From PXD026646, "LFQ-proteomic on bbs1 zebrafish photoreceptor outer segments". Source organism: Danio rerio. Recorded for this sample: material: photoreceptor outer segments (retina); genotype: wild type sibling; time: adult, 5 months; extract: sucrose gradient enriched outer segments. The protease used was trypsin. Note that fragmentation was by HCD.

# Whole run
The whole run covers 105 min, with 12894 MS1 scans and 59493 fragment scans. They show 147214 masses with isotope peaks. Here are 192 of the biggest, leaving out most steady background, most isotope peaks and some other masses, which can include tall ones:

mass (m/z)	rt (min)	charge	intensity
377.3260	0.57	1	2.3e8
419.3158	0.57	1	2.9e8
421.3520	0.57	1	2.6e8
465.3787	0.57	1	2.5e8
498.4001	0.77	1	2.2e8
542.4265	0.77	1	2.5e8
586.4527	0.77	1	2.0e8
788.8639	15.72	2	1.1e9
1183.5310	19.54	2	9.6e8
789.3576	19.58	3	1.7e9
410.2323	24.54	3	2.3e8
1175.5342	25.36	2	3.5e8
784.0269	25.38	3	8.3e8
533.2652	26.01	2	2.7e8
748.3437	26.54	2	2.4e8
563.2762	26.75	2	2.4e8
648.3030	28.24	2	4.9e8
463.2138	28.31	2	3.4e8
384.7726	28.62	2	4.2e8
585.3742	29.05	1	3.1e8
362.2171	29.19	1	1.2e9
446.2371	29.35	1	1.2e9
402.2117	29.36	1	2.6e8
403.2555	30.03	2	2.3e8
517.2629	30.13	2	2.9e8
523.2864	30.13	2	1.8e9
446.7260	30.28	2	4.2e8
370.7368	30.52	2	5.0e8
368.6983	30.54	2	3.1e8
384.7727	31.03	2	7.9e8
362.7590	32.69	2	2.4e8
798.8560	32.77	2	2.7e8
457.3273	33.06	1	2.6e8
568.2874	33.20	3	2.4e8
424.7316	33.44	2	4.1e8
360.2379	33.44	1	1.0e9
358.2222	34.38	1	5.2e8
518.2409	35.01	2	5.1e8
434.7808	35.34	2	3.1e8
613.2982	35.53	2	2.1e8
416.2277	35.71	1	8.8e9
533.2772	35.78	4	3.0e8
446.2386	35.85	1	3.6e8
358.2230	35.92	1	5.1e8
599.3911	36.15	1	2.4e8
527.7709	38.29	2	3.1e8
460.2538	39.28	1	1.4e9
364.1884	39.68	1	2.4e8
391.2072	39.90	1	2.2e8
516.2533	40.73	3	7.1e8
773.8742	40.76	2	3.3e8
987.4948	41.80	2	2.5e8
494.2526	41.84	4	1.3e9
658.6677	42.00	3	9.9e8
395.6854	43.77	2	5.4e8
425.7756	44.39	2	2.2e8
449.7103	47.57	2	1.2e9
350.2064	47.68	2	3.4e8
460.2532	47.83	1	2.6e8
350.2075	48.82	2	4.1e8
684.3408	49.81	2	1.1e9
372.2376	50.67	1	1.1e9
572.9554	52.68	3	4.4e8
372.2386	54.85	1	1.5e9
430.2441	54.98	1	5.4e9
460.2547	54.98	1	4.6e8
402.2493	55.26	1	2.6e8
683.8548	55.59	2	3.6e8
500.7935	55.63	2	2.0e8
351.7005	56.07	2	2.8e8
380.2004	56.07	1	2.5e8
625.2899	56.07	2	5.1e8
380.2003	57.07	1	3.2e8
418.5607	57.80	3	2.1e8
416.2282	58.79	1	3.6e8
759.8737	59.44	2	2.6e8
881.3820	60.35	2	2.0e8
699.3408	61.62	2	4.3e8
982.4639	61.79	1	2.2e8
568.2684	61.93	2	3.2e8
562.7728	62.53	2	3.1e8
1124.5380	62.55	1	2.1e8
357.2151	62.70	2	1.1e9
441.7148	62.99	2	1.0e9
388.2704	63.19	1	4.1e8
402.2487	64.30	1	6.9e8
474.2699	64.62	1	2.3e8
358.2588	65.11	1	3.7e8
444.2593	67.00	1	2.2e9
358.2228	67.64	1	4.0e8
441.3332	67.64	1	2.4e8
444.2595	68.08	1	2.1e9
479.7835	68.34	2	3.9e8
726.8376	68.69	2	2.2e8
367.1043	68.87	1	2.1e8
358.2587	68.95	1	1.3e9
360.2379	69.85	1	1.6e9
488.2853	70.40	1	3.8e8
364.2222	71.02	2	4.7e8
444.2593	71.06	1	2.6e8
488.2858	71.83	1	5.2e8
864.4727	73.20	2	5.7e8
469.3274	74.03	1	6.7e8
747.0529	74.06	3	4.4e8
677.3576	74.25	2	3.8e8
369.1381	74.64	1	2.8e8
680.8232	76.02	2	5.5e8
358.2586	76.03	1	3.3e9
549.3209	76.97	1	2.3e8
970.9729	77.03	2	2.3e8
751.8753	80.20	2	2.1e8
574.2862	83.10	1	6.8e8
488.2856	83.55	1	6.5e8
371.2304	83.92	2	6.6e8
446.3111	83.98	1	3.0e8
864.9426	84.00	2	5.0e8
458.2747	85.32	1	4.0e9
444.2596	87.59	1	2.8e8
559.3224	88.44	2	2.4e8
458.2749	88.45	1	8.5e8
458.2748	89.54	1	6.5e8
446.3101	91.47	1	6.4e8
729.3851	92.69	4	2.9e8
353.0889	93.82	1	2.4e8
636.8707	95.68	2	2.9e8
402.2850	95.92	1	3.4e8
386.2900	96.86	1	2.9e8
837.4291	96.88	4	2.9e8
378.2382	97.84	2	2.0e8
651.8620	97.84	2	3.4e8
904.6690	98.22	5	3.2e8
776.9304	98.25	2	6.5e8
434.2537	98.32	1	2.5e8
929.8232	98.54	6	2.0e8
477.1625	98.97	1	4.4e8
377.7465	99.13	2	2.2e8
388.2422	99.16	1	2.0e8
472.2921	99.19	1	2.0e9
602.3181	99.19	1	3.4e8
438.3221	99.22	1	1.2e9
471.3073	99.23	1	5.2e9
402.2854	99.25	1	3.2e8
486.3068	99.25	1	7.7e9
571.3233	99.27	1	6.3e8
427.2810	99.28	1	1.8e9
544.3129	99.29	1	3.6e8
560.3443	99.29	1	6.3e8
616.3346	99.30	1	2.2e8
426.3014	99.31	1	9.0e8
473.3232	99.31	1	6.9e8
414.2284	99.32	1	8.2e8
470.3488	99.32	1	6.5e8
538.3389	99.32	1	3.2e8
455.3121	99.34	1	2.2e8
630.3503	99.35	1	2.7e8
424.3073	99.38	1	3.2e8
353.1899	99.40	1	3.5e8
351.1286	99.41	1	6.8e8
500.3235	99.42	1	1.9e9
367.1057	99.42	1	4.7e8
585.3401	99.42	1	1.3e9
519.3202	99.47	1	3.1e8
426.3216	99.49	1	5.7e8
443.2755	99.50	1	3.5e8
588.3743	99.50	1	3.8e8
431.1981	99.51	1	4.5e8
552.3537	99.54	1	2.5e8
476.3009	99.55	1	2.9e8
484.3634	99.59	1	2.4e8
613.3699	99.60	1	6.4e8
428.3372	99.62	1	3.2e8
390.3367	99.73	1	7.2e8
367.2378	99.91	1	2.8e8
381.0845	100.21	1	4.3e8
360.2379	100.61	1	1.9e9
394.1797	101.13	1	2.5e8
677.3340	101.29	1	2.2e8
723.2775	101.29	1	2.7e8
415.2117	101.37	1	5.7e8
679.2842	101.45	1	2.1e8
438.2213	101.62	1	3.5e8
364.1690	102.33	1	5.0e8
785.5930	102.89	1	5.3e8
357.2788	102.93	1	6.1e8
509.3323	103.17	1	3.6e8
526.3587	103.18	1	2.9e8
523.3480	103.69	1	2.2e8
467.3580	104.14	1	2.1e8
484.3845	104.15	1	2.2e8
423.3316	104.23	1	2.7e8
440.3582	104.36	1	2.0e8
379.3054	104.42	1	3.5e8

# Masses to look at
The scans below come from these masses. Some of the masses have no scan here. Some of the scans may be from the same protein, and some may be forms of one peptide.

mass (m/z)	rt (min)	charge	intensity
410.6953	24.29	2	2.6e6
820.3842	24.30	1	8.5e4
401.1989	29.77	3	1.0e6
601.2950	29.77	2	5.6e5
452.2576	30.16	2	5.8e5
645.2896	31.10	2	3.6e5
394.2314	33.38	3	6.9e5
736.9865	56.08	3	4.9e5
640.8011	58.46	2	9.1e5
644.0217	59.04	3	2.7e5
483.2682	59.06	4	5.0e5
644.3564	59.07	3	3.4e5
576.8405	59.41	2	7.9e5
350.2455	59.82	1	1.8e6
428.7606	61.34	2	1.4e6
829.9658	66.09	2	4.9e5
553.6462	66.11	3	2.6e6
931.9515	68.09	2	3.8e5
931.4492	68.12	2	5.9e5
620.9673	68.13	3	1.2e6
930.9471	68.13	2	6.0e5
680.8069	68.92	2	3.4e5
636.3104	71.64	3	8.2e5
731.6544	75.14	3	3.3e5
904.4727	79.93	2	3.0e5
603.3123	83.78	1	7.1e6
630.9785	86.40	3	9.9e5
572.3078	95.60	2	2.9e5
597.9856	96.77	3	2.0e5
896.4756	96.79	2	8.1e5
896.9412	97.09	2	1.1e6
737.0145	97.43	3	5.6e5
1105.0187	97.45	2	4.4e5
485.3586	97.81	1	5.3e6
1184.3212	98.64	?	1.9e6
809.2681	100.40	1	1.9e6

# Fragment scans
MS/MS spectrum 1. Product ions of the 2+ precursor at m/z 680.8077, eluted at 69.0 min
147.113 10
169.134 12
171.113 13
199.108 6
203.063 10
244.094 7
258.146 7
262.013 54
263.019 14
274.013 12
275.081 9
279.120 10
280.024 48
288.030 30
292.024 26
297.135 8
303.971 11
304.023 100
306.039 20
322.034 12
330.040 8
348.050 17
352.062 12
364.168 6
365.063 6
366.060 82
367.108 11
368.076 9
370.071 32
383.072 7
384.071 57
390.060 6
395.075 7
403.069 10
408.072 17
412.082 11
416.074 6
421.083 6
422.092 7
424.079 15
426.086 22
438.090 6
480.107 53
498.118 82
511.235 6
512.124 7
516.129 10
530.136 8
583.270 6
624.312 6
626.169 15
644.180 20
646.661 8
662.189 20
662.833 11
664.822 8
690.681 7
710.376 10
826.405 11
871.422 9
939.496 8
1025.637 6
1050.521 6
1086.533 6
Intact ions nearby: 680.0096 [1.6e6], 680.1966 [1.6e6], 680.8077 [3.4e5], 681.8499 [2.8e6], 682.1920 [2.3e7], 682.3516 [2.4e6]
What each peak is:
| m/z | ion |
|---|---|
| 147.11 | y1 |
| 275.08 | b2 |
| 364.17 | y3 |
| 511.24 | y4 |
| 624.31 | y5 |
| 826.41 | y7 |
| 939.50 | y8 |
| 1086.53 | y9 |
Rank 1: NC(cam)M(ox)LTTLFC(cam)GK
Certainty: probable

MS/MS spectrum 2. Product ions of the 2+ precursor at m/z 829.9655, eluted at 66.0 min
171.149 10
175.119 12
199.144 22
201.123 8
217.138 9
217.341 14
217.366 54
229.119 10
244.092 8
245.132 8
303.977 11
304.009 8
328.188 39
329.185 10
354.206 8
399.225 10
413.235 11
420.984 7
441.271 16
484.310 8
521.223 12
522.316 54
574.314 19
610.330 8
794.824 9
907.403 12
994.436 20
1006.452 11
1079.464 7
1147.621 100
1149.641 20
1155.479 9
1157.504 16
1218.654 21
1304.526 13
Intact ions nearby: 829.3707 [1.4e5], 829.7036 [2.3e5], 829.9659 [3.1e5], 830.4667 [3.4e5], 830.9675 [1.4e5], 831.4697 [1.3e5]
What each peak is:
| m/z | ion |
|---|---|
| 171.15 | a2 |
| 175.12 | y1 |
| 199.14 | b2 |
| 201.12 | VE-CO internal |
| 229.12 | VE internal |
| 328.19 | b3 |
| 441.27 | b4 |
| 522.32 | y4 |
| 574.31 | y10²⁺ |
| 1147.62 | y10 |
| 1218.65 | y11 |
Rank 1: VVEIAPATQLDPHLR
Certainty: probable
Probable co-eluting peptide: GADIM(ox)YSGTIDC(cam)WR, charge 2, m/z 830.86; its peaks: b3 244.09, y7 907.40, y8 994.44, y9 1157.50

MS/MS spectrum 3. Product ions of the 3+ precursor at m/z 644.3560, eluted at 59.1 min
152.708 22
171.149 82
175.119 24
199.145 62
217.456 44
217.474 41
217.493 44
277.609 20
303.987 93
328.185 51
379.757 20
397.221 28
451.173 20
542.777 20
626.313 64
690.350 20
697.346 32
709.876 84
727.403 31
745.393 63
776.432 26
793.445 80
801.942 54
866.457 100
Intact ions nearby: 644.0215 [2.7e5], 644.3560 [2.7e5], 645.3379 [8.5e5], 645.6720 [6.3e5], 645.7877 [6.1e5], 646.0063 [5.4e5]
What each peak is:
| m/z | ion |
|---|---|
| 171.15 | a2 |
| 175.12 | y1 |
| 199.15 | b2 |
| 328.19 | b3 |
| 397.22 | y6²⁺ |
| 626.31 | PATQLD internal |
| 709.88 | y12²⁺ |
| 745.39 | y13²⁺ |
| 793.45 | y6 |
| 801.94 | y14²⁺ |
| 866.46 | y15²⁺ |
Rank 1: VVEIAPATQLDPHLRDR at M+1
Certainty: probable

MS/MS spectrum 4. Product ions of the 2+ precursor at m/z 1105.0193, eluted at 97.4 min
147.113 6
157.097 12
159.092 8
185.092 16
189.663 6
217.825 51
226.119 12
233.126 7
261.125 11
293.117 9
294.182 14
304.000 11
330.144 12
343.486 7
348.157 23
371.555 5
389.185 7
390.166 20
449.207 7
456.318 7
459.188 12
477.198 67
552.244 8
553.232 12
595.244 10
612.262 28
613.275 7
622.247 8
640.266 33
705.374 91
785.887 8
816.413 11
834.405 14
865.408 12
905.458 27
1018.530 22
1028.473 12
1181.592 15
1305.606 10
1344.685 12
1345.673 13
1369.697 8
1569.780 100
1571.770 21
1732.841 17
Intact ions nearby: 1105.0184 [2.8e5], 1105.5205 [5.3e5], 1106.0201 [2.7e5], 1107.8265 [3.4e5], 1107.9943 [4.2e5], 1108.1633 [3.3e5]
What each peak is:
| m/z | ion |
|---|---|
| 147.11 | y1 |
| 157.10 | a2 |
| 159.09 | imm. W |
| 185.09 | b2 |
| 226.12 | PQ internal |
| 261.13 | PY internal |
| 294.18 | y2 |
| 330.14 | b3-H2O |
| 348.16 | b3 |
| 389.19 | YPQ internal |
| 390.17 | PYE internal |
| 449.21 | a4 |
| 459.19 | b4-H2O |
| 477.20 | b4 |
| 552.24 | YPQY internal |
| 553.23 | PYEY internal |
| 622.25 | b5-H2O |
| 640.27 | b5 |
| 705.37 | y5 |
| 816.41 | y6-H2O |
| 834.41 | y6 |
| 905.46 | y7 |
| 1018.53 | y8 |
| 1181.59 | y9 |
| 1344.69 | y10 |
| 1569.78 | y12 |
| 1732.84 | y13 |
Rank 1: SPYEYPQYYLAEPWQFK
Certainty: secure

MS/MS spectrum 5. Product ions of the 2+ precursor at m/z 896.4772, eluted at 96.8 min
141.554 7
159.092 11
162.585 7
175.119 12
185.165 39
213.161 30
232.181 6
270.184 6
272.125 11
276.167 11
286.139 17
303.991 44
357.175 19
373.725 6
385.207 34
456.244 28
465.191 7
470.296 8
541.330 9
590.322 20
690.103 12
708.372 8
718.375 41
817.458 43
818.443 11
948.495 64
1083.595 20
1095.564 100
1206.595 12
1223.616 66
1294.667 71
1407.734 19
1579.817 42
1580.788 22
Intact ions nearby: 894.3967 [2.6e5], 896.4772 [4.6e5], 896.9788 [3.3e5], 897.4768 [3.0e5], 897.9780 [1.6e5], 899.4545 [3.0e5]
What each peak is:
| m/z | ion |
|---|---|
| 175.12 | y1 |
| 185.17 | a2 |
| 213.16 | b2 |
| 270.18 | b3 |
| 272.13 | VGD internal |
| 276.17 | y2 |
| 286.14 | GDL internal |
| 357.18 | GDLA internal |
| 385.21 | b4 |
| 590.32 | y5 |
| 718.38 | y6 |
| 817.46 | y7 |
| 948.50 | y8 |
| 1095.56 | y9 |
| 1206.60 | y10-NH3 |
| 1223.62 | y10 |
| 1294.67 | y11 |
| 1407.73 | y12 |
| 1579.82 | y14 |
Rank 1: IVGDLAQFMVQNSLTR
Certainty: secure

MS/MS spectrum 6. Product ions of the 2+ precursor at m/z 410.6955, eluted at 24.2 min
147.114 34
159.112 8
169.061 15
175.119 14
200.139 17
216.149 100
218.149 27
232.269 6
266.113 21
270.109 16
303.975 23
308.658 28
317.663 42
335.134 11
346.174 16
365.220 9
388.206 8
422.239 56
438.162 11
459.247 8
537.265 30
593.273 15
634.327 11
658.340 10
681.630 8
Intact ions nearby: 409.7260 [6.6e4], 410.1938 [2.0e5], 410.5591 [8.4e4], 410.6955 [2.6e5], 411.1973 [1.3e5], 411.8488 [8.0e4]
What each peak is:
| m/z | ion |
|---|---|
| 147.11 | y1 |
| 169.06 | b2-H2O |
| 200.14 | y2-H2O |
| 218.15 | y2 |
| 266.11 | b3-H2O |
| 270.11 | GPD internal |
| 308.66 | y6-H2O²⁺ |
| 317.66 | y6²⁺ |
| 346.17 | y7²⁺ |
| 365.22 | y3 |
| 422.24 | y4 |
| 438.16 | b5-H2O |
| 537.27 | y5 |
| 634.33 | y6 |
Rank 1: EGPDGFAK
Certainty: secure

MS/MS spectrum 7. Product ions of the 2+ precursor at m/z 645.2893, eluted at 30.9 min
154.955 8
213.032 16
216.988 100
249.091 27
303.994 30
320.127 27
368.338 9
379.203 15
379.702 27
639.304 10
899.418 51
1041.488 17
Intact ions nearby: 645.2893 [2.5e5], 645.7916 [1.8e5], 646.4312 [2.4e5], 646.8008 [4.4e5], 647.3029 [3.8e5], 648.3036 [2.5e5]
What each peak is:
| m/z | ion |
|---|---|
| 249.09 | b2 |
| 320.13 | b3 |
| 639.30 | y5 |
| 899.42 | y7 |
| 1041.49 | y9 |
Rank 1: TM(ox)AAPYAEEYK
Certainty: probable

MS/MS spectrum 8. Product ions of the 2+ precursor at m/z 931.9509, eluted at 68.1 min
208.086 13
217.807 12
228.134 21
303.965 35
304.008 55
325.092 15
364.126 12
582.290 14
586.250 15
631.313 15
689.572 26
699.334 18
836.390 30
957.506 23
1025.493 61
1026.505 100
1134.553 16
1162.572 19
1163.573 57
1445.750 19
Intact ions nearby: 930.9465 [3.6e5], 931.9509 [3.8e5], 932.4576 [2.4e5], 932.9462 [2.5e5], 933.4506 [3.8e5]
What each peak is:
| m/z | ion |
|---|---|
| 586.25 | b6 |
| 699.33 | b7 |
| 836.39 | b8 |
| 1025.49 | y9 |
| 1026.51 | y9 isotope |
| 1162.57 | y10 |
| 1163.57 | y10 isotope |
Rank 1: ANDVDAIHPGYGFLSER at M+2
Certainty: uncertain

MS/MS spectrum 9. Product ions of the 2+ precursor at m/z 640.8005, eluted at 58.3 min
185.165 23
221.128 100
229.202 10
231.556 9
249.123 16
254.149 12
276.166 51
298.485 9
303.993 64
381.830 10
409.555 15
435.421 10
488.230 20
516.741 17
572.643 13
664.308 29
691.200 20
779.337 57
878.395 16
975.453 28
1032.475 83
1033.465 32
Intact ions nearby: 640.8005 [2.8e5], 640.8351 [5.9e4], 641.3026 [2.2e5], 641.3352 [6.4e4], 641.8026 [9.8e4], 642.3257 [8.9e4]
What each peak is:
| m/z | ion |
|---|---|
| 221.13 | a2 |
| 249.12 | b2 |
| 254.15 | GPV internal |
| 276.17 | y2 |
| 488.23 | y8²⁺ |
| 516.74 | y9²⁺ |
| 664.31 | y5 |
| 779.34 | y6 |
| 878.40 | y7 |
| 975.45 | y8 |
| 1032.48 | y9 |
Rank 1: TFGPVDC(cam)LDTR
Certainty: secure

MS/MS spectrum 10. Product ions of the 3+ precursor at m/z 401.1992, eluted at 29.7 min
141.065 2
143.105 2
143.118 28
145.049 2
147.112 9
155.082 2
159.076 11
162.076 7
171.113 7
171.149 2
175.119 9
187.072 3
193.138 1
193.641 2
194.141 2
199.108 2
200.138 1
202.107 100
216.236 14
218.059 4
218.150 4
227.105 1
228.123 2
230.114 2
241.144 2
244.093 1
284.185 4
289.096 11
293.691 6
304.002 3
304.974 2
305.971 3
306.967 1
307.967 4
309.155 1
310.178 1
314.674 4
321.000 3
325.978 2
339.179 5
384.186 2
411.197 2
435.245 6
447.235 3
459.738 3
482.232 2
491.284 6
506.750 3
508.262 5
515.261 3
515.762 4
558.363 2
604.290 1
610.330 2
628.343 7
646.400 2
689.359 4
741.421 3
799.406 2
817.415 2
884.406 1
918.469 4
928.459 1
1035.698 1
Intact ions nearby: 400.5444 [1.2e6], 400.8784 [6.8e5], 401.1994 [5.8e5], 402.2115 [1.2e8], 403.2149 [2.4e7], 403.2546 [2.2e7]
What each peak is:
| m/z | ion |
|---|---|
| 147.11 | y1 |
| 159.08 | a2 |
| 187.07 | b2 |
| 310.18 | y2 |
| 339.18 | y8³⁺ |
| 447.24 | y3 |
| 459.74 | y7²⁺ |
| 508.26 | y8²⁺ |
| 689.36 | y5 |
| 799.41 | y6-H2O |
| 817.42 | y6 |
| 918.47 | y7 |
Rank 1: DAPTQLEHYK
Certainty: probable

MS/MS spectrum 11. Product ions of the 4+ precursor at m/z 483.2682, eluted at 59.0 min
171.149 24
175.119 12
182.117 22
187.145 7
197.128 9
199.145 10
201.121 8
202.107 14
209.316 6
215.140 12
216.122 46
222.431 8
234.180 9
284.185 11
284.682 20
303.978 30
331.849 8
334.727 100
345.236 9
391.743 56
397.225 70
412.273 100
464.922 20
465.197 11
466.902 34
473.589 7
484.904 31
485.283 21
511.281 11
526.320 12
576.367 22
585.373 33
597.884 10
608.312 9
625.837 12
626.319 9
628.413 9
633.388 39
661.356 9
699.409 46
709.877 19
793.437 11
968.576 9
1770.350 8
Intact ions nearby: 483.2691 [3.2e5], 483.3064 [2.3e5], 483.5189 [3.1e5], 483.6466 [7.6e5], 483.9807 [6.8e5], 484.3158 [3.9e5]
Relative to scan 2, the neutral mass is about 271.13 Da heavier. The peaks in common include that scan's b2 and y1. Shifted by that mass, divided by the ion's charge: that scan's y4 to 793.44 (y6 here), y10²⁺ to 709.88 (y12²⁺ here).
What each peak is:
| m/z | ion |
|---|---|
| 171.15 | a2 |
| 175.12 | y1 |
| 199.15 | b2 |
| 397.23 | y6²⁺ |
| 473.59 | y12³⁺ |
| 511.28 | y8²⁺ |
| 625.84 | y10²⁺ |
| 661.36 | y11²⁺ |
| 709.88 | y12²⁺ |
| 793.44 | y6 |
Rank 1: VVEIAPATQLDPHLRDR
Certainty: probable

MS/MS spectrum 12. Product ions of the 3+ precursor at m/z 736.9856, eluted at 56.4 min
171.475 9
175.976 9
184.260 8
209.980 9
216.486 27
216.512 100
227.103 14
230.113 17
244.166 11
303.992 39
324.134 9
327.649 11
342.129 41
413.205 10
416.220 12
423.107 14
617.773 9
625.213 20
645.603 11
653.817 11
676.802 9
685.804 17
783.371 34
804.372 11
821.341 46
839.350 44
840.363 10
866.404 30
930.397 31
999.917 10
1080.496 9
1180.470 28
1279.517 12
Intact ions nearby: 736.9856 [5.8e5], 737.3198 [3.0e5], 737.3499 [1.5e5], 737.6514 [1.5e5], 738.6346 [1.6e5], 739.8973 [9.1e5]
What each peak is:
| m/z | ion |
|---|---|
| 230.11 | SAA internal |
| 244.17 | y2 |
| 324.13 | b3 |
| 342.13 | PED internal |
| 625.21 | b6 |
| 676.80 | y12-H2O²⁺ |
| 685.80 | y12²⁺ |
| 783.37 | y7 |
| 821.34 | b8-H2O |
| 839.35 | b8 |
| 866.40 | y8-CH4SO |
| 930.40 | y8 |
| 1080.50 | y10-CH4SO |
| 1180.47 | b11 |
Rank 1: DAHGDEITPEDVM(ox)SAAM(ox)YPK
Certainty: probable

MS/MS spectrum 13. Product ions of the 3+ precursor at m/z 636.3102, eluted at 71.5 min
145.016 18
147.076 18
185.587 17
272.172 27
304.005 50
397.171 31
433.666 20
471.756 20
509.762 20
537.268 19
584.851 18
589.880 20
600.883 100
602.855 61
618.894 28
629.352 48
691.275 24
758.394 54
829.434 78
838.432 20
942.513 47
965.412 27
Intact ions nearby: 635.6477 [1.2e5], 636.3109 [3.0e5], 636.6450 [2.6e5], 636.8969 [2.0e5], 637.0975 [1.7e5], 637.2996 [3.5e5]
What each peak is:
| m/z | ion |
|---|---|
| 471.76 | y8²⁺ |
| 629.35 | y5 |
| 758.39 | y6 |
| 829.43 | y7 |
| 942.51 | y8 |
| 965.41 | b9 |
Rank 1: IGGM(ox)QM(ox)DTVLAEGLHFR
Certainty: probable

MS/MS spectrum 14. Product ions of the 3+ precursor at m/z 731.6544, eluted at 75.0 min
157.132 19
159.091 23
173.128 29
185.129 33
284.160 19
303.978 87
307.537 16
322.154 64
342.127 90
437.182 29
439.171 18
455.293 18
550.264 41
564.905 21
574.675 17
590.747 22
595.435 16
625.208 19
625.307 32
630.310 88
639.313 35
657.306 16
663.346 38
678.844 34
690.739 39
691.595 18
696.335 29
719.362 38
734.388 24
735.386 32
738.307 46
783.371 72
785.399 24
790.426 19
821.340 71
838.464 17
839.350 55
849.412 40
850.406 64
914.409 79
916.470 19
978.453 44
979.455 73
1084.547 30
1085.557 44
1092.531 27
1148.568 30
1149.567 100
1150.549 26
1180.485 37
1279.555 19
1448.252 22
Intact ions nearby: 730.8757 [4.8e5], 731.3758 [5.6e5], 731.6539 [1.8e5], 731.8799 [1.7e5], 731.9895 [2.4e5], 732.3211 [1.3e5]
Relative to scan 12, this peptide measures about 15.99 Da lighter. Recurring here: scan 12's b8, b11 and y7. Moved by the same mass: that scan's y8 to 914.41.
What each peak is:
| m/z | ion |
|---|---|
| 590.75 | b11²⁺ |
| 625.31 | y5 |
| 696.34 | y6 |
| 738.31 | b7 |
| 783.37 | y7 |
| 821.34 | b8-H2O |
| 839.35 | b8 |
| 914.41 | y8 |
| 1180.49 | b11 |
| 1279.56 | b12 |
Rank 1: DAHGDEITPEDVMSAAM(ox)YPK
Certainty: probable
Probable co-eluting peptide: LAQGLEDALLDM(ox)R, charge 2, m/z 730.88; its peaks: b2 185.13, y2 322.15, y3 437.18, y4 550.26, y6 734.39, y7 849.41, y8 978.45, y10 1148.57

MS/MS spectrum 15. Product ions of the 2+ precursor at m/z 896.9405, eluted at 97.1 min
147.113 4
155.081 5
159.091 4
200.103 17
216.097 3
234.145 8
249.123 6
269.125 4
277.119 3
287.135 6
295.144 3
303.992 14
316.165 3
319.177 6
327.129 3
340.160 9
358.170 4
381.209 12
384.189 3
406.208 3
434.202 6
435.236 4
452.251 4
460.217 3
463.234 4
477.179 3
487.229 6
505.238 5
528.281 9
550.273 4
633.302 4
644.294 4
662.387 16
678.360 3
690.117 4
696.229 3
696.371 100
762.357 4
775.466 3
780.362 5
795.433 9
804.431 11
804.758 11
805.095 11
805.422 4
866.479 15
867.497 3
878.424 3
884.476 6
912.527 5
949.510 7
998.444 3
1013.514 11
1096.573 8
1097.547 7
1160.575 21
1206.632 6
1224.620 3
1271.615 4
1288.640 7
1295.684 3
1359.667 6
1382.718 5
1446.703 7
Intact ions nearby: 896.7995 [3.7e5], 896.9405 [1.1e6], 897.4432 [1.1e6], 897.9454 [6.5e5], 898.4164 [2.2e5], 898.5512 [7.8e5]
What each peak is:
| m/z | ion |
|---|---|
| 147.11 | y1 |
| 200.10 | b3 |
| 234.15 | y2 |
| 269.13 | SAQ-H2O internal |
| 287.14 | SAQ internal |
| 295.14 | FF internal |
| 316.17 | PAF internal |
| 381.21 | y3 |
| 406.21 | a5 |
| 434.20 | b5 |
| 463.23 | PAFF internal |
| 487.23 | b6-H2O |
| 505.24 | b6 |
| 528.28 | y4 |
| 633.30 | b7 |
| 678.36 | y6-H2O |
| 696.37 | y6 |
| 762.36 | b8-H2O |
| 780.36 | b8 |
| 795.43 | y7 |
| 866.48 | y8 |
| 949.51 | y9-CH4SO |
| 998.44 | b10 |
| 1013.51 | y9 |
| 1160.58 | y10 |
| 1271.62 | y11-NH3 |
| 1288.64 | y11 |
| 1295.68 | y12-CH4SO |
| 1359.67 | y12 |
| 1446.70 | y13 |
Rank 1: GAAFSAQFM(ox)AVPAFFSK
Certainty: secure

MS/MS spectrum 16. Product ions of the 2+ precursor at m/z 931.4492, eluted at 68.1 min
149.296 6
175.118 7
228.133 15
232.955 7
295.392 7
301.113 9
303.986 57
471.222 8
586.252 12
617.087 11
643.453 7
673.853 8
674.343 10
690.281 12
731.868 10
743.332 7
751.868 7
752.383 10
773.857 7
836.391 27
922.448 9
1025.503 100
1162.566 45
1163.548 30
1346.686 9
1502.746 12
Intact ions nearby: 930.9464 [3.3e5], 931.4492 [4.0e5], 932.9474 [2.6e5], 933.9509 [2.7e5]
What each peak is:
| m/z | ion |
|---|---|
| 175.12 | y1 |
| 301.11 | b3 |
| 586.25 | b6 |
| 673.85 | y12²⁺ |
| 836.39 | b8 |
| 922.45 | precursor-NH3²⁺ |
| 1025.50 | y9 |
| 1162.57 | y10 |
| 1346.69 | y12 |
Rank 1: ANDVDAIHPGYGFLSER at M+1
Certainty: probable

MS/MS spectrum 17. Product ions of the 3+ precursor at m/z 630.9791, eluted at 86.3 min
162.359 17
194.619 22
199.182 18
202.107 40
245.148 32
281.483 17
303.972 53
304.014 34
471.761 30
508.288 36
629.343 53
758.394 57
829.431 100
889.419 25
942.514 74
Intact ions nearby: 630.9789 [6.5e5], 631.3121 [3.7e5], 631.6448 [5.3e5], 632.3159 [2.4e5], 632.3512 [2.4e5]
What each peak is:
| m/z | ion |
|---|---|
| 471.76 | y8²⁺ |
| 758.39 | y6 |
| 829.43 | y7 |
| 889.42 | y16²⁺ |
| 942.51 | y8 |
Rank 1: IGGM(ox)QMDTVLAEGLHFR
Certainty: uncertain
Next best: IGGMQM(ox)DTVLAEGLHFR (uncertain)

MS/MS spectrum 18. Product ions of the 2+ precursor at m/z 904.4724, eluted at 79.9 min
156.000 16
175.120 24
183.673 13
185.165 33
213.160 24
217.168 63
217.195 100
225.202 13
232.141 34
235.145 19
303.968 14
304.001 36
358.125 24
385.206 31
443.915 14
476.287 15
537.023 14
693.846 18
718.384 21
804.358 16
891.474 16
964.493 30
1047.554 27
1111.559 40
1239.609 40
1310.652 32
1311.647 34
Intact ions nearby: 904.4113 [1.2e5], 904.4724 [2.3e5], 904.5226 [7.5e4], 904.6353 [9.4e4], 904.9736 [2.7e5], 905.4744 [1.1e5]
Compared with scan 5, this peptide measures about 15.99 Da heavier. Recurring here: scan 5's b2, b4, y1 and y6. Moved by the same mass: scan 5's y8 to 964.49, y9 to 1111.56, y10 to 1239.61, y11 to 1310.65.
What each peak is:
| m/z | ion |
|---|---|
| 175.12 | y1 |
| 185.17 | a2 |
| 213.16 | b2 |
| 385.21 | b4 |
| 476.29 | y4 |
| 718.38 | y6 |
| 964.49 | y8 |
| 1047.55 | y9-CH4SO |
| 1111.56 | y9 |
| 1239.61 | y10 |
| 1310.65 | y11 |
| 1311.65 | y11 isotope |
Rank 1: IVGDLAQFM(ox)VQNSLTR
Certainty: secure

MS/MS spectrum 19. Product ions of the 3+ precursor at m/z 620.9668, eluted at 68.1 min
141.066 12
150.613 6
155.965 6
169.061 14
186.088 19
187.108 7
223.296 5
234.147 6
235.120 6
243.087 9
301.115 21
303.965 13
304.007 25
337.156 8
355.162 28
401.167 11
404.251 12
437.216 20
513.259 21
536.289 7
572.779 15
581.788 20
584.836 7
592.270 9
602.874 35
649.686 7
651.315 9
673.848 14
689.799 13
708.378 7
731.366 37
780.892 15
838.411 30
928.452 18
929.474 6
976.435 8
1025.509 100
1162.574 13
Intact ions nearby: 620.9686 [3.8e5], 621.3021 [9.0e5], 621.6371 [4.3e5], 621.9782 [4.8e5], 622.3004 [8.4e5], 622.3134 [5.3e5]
What each peak is:
| m/z | ion |
|---|---|
| 169.06 | b2-NH3 |
| 186.09 | b2 |
| 235.12 | HP internal |
| 301.12 | b3 |
| 401.17 | DVDA internal |
| 437.22 | DAIH internal |
| 513.26 | y9²⁺ |
| 572.78 | y10-H2O²⁺ |
| 581.79 | y10²⁺ |
| 673.85 | y12²⁺ |
| 708.38 | y6 |
| 731.37 | y13²⁺ |
| 780.89 | y14²⁺ |
| 838.41 | y15²⁺ |
| 928.45 | y8 |
| 1025.51 | y9 |
| 1162.57 | y10 |
Rank 1: ANDVDAIHPGYGFLSER
Certainty: secure

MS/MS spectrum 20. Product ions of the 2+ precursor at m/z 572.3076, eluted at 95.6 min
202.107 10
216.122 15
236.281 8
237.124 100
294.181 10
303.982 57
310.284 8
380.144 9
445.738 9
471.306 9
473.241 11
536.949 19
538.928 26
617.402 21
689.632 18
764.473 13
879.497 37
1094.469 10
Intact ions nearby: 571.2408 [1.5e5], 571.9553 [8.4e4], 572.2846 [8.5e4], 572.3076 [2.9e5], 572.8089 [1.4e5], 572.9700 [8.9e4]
What each peak is:
| m/z | ion |
|---|---|
| 237.12 | a2 |
| 294.18 | y2 |
| 380.14 | b3 |
| 473.24 | DFPI internal |
| 617.40 | y5 |
| 764.47 | y6 |
| 879.50 | y7 |
Rank 1: TYDFPIIFK
Certainty: secure

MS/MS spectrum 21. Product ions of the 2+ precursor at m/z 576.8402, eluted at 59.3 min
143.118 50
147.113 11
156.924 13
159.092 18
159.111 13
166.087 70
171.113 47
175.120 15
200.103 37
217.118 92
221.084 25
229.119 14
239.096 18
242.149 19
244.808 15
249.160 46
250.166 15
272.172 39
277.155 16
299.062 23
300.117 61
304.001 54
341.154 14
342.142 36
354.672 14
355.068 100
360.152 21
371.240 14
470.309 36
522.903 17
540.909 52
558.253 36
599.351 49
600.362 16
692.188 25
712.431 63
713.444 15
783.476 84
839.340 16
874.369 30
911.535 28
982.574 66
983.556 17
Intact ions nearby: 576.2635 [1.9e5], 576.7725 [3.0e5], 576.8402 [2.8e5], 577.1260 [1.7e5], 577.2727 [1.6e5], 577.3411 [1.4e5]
What each peak is:
| m/z | ion |
|---|---|
| 143.12 | a2 |
| 171.11 | b2 |
| 175.12 | y1 |
| 242.15 | b3 |
| 272.17 | y2 |
| 371.24 | y3 |
| 470.31 | y4 |
| 599.35 | y5 |
| 712.43 | y6 |
| 783.48 | y7 |
| 911.54 | y8 |
| 982.57 | y9 |
Rank 1: AVAQALEVVPR
Certainty: secure

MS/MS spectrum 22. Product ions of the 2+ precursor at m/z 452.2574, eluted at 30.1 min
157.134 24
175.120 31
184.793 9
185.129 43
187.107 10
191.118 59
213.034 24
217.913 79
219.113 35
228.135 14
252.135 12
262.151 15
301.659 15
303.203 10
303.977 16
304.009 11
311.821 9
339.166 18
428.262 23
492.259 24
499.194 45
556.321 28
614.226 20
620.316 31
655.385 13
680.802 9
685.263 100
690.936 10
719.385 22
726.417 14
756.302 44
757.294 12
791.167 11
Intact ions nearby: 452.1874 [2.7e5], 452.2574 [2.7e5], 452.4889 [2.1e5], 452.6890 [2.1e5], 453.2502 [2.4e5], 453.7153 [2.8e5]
What each peak is:
| m/z | ion |
|---|---|
| 157.13 | a2 |
| 175.12 | y1 |
| 185.13 | b2 |
| 428.26 | y4-CH4SO |
| 492.26 | y4 |
| 556.32 | y5-CH4SO |
| 620.32 | y5 |
| 655.39 | y6-CH4SO |
| 719.39 | y6 |
Rank 1: LAVQAVM(ox)R
Certainty: secure

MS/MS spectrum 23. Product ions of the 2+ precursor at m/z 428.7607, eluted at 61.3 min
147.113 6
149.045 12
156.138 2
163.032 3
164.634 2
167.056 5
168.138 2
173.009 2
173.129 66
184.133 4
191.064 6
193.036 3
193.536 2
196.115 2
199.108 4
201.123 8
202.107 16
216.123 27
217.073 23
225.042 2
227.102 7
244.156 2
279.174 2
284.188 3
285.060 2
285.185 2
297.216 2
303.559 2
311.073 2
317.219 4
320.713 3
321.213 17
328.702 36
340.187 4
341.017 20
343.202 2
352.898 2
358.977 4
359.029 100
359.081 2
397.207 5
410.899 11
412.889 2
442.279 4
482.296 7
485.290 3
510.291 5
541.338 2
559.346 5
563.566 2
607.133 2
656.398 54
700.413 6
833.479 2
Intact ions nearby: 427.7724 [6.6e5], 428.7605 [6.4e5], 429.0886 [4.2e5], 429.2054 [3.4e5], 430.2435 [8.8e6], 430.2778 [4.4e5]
What each peak is:
| m/z | ion |
|---|---|
| 147.11 | y1 |
| 173.13 | a2 |
| 201.12 | b2 |
| 317.22 | y3 |
| 328.70 | y6²⁺ |
| 340.19 | LPE internal |
| 397.21 | PELG internal |
| 510.29 | PELGL internal |
| 541.34 | y5-H2O |
| 559.35 | y5 |
| 656.40 | y6 |
Rank 1: SLPELGLK
Certainty: favoured

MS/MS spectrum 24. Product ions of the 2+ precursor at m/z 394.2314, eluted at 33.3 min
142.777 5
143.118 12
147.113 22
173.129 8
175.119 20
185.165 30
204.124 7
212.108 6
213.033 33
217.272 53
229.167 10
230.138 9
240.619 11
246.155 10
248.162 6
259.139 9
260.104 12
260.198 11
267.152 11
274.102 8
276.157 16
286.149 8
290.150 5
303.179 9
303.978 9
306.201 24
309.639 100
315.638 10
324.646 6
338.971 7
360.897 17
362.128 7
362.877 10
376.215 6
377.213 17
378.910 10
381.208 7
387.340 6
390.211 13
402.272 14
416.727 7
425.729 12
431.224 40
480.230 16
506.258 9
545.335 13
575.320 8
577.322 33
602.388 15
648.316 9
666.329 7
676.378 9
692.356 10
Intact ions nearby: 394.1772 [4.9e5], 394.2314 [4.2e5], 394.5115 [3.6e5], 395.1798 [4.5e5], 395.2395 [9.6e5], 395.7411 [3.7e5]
What each peak is: no assignments
Rank 1: not identified

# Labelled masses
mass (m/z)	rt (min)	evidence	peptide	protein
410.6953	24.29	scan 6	EGPDGFAK	pcxa
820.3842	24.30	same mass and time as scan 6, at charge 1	EGPDGFAK	pcxa
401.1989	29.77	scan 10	DAPTQLEHYK	apoa1a
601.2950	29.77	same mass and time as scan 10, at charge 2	DAPTQLEHYK	apoa1a
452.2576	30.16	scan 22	LAVQAVM(ox)R	cct2
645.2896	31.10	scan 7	TM(ox)AAPYAEEYK	apoa1a
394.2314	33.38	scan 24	unlabelled	-
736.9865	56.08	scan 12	DAHGDEITPEDVM(ox)SAAM(ox)YPK	pcxa
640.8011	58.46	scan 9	TFGPVDC(cam)LDTR	pcxa
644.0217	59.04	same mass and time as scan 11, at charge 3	VVEIAPATQLDPHLRDR	pcxa
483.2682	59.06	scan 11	VVEIAPATQLDPHLRDR	pcxa
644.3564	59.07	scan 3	VVEIAPATQLDPHLRDR at M+1	pcxa
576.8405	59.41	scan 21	AVAQALEVVPR	cct3
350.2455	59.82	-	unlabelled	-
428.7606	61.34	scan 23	SLPELGLK (uncertain)	pcxa, if the peptide is right
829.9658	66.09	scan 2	VVEIAPATQLDPHLR	pcxa
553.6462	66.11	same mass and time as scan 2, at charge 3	VVEIAPATQLDPHLR	pcxa
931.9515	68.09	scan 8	ANDVDAIHPGYGFLSER at M+2 (uncertain)	pcxa, if the peptide is right
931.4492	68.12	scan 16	ANDVDAIHPGYGFLSER at M+1	pcxa
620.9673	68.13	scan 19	ANDVDAIHPGYGFLSER	pcxa
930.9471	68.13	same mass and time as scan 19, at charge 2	ANDVDAIHPGYGFLSER	pcxa
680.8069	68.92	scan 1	NC(cam)M(ox)LTTLFC(cam)GK	opn1mw3 (or a close relative)
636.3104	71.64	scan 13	IGGM(ox)QM(ox)DTVLAEGLHFR	phb2a
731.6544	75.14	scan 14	DAHGDEITPEDVMSAAM(ox)YPK	pcxa
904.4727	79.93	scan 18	IVGDLAQFM(ox)VQNSLTR	pcxa
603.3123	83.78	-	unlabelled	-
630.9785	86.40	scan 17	IGGM(ox)QMDTVLAEGLHFR (site uncertain)	phb2a
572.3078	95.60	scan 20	TYDFPIIFK	a variant or close relative of pcxa
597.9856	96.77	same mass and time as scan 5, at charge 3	IVGDLAQFMVQNSLTR	pcxa
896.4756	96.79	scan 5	IVGDLAQFMVQNSLTR	pcxa
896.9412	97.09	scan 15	GAAFSAQFM(ox)AVPAFFSK	opn1mw3 (or a close relative)
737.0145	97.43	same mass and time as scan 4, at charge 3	SPYEYPQYYLAEPWQFK	opn1mw3 (or a close relative)
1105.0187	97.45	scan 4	SPYEYPQYYLAEPWQFK	opn1mw3 (or a close relative)
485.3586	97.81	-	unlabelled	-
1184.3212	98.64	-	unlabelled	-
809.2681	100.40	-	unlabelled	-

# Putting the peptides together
- Scans 1, 4 and 15: 3 peptides of Green-sensitive opsin-3 (opn1mw3, Q8AYM7). These scans cover residues 22-38, 280-296 and 315-325 of its 349 residues. Each could also come from a close relative.
- Scans 2, 3, 5, 6, 9, 11, 12, 14, 16, 18, 19 and 20: 8 peptides of Pyruvate carboxylase (pcxa, A0A0R4IFJ4) or of its close relatives. Scans 8 and 23 may belong here too.
- Scans 7 and 10: 2 peptides of Apolipoprotein A-Ia (apoa1a, O42363). These scans cover residues 24-33 and 203-213 of its 262 residues.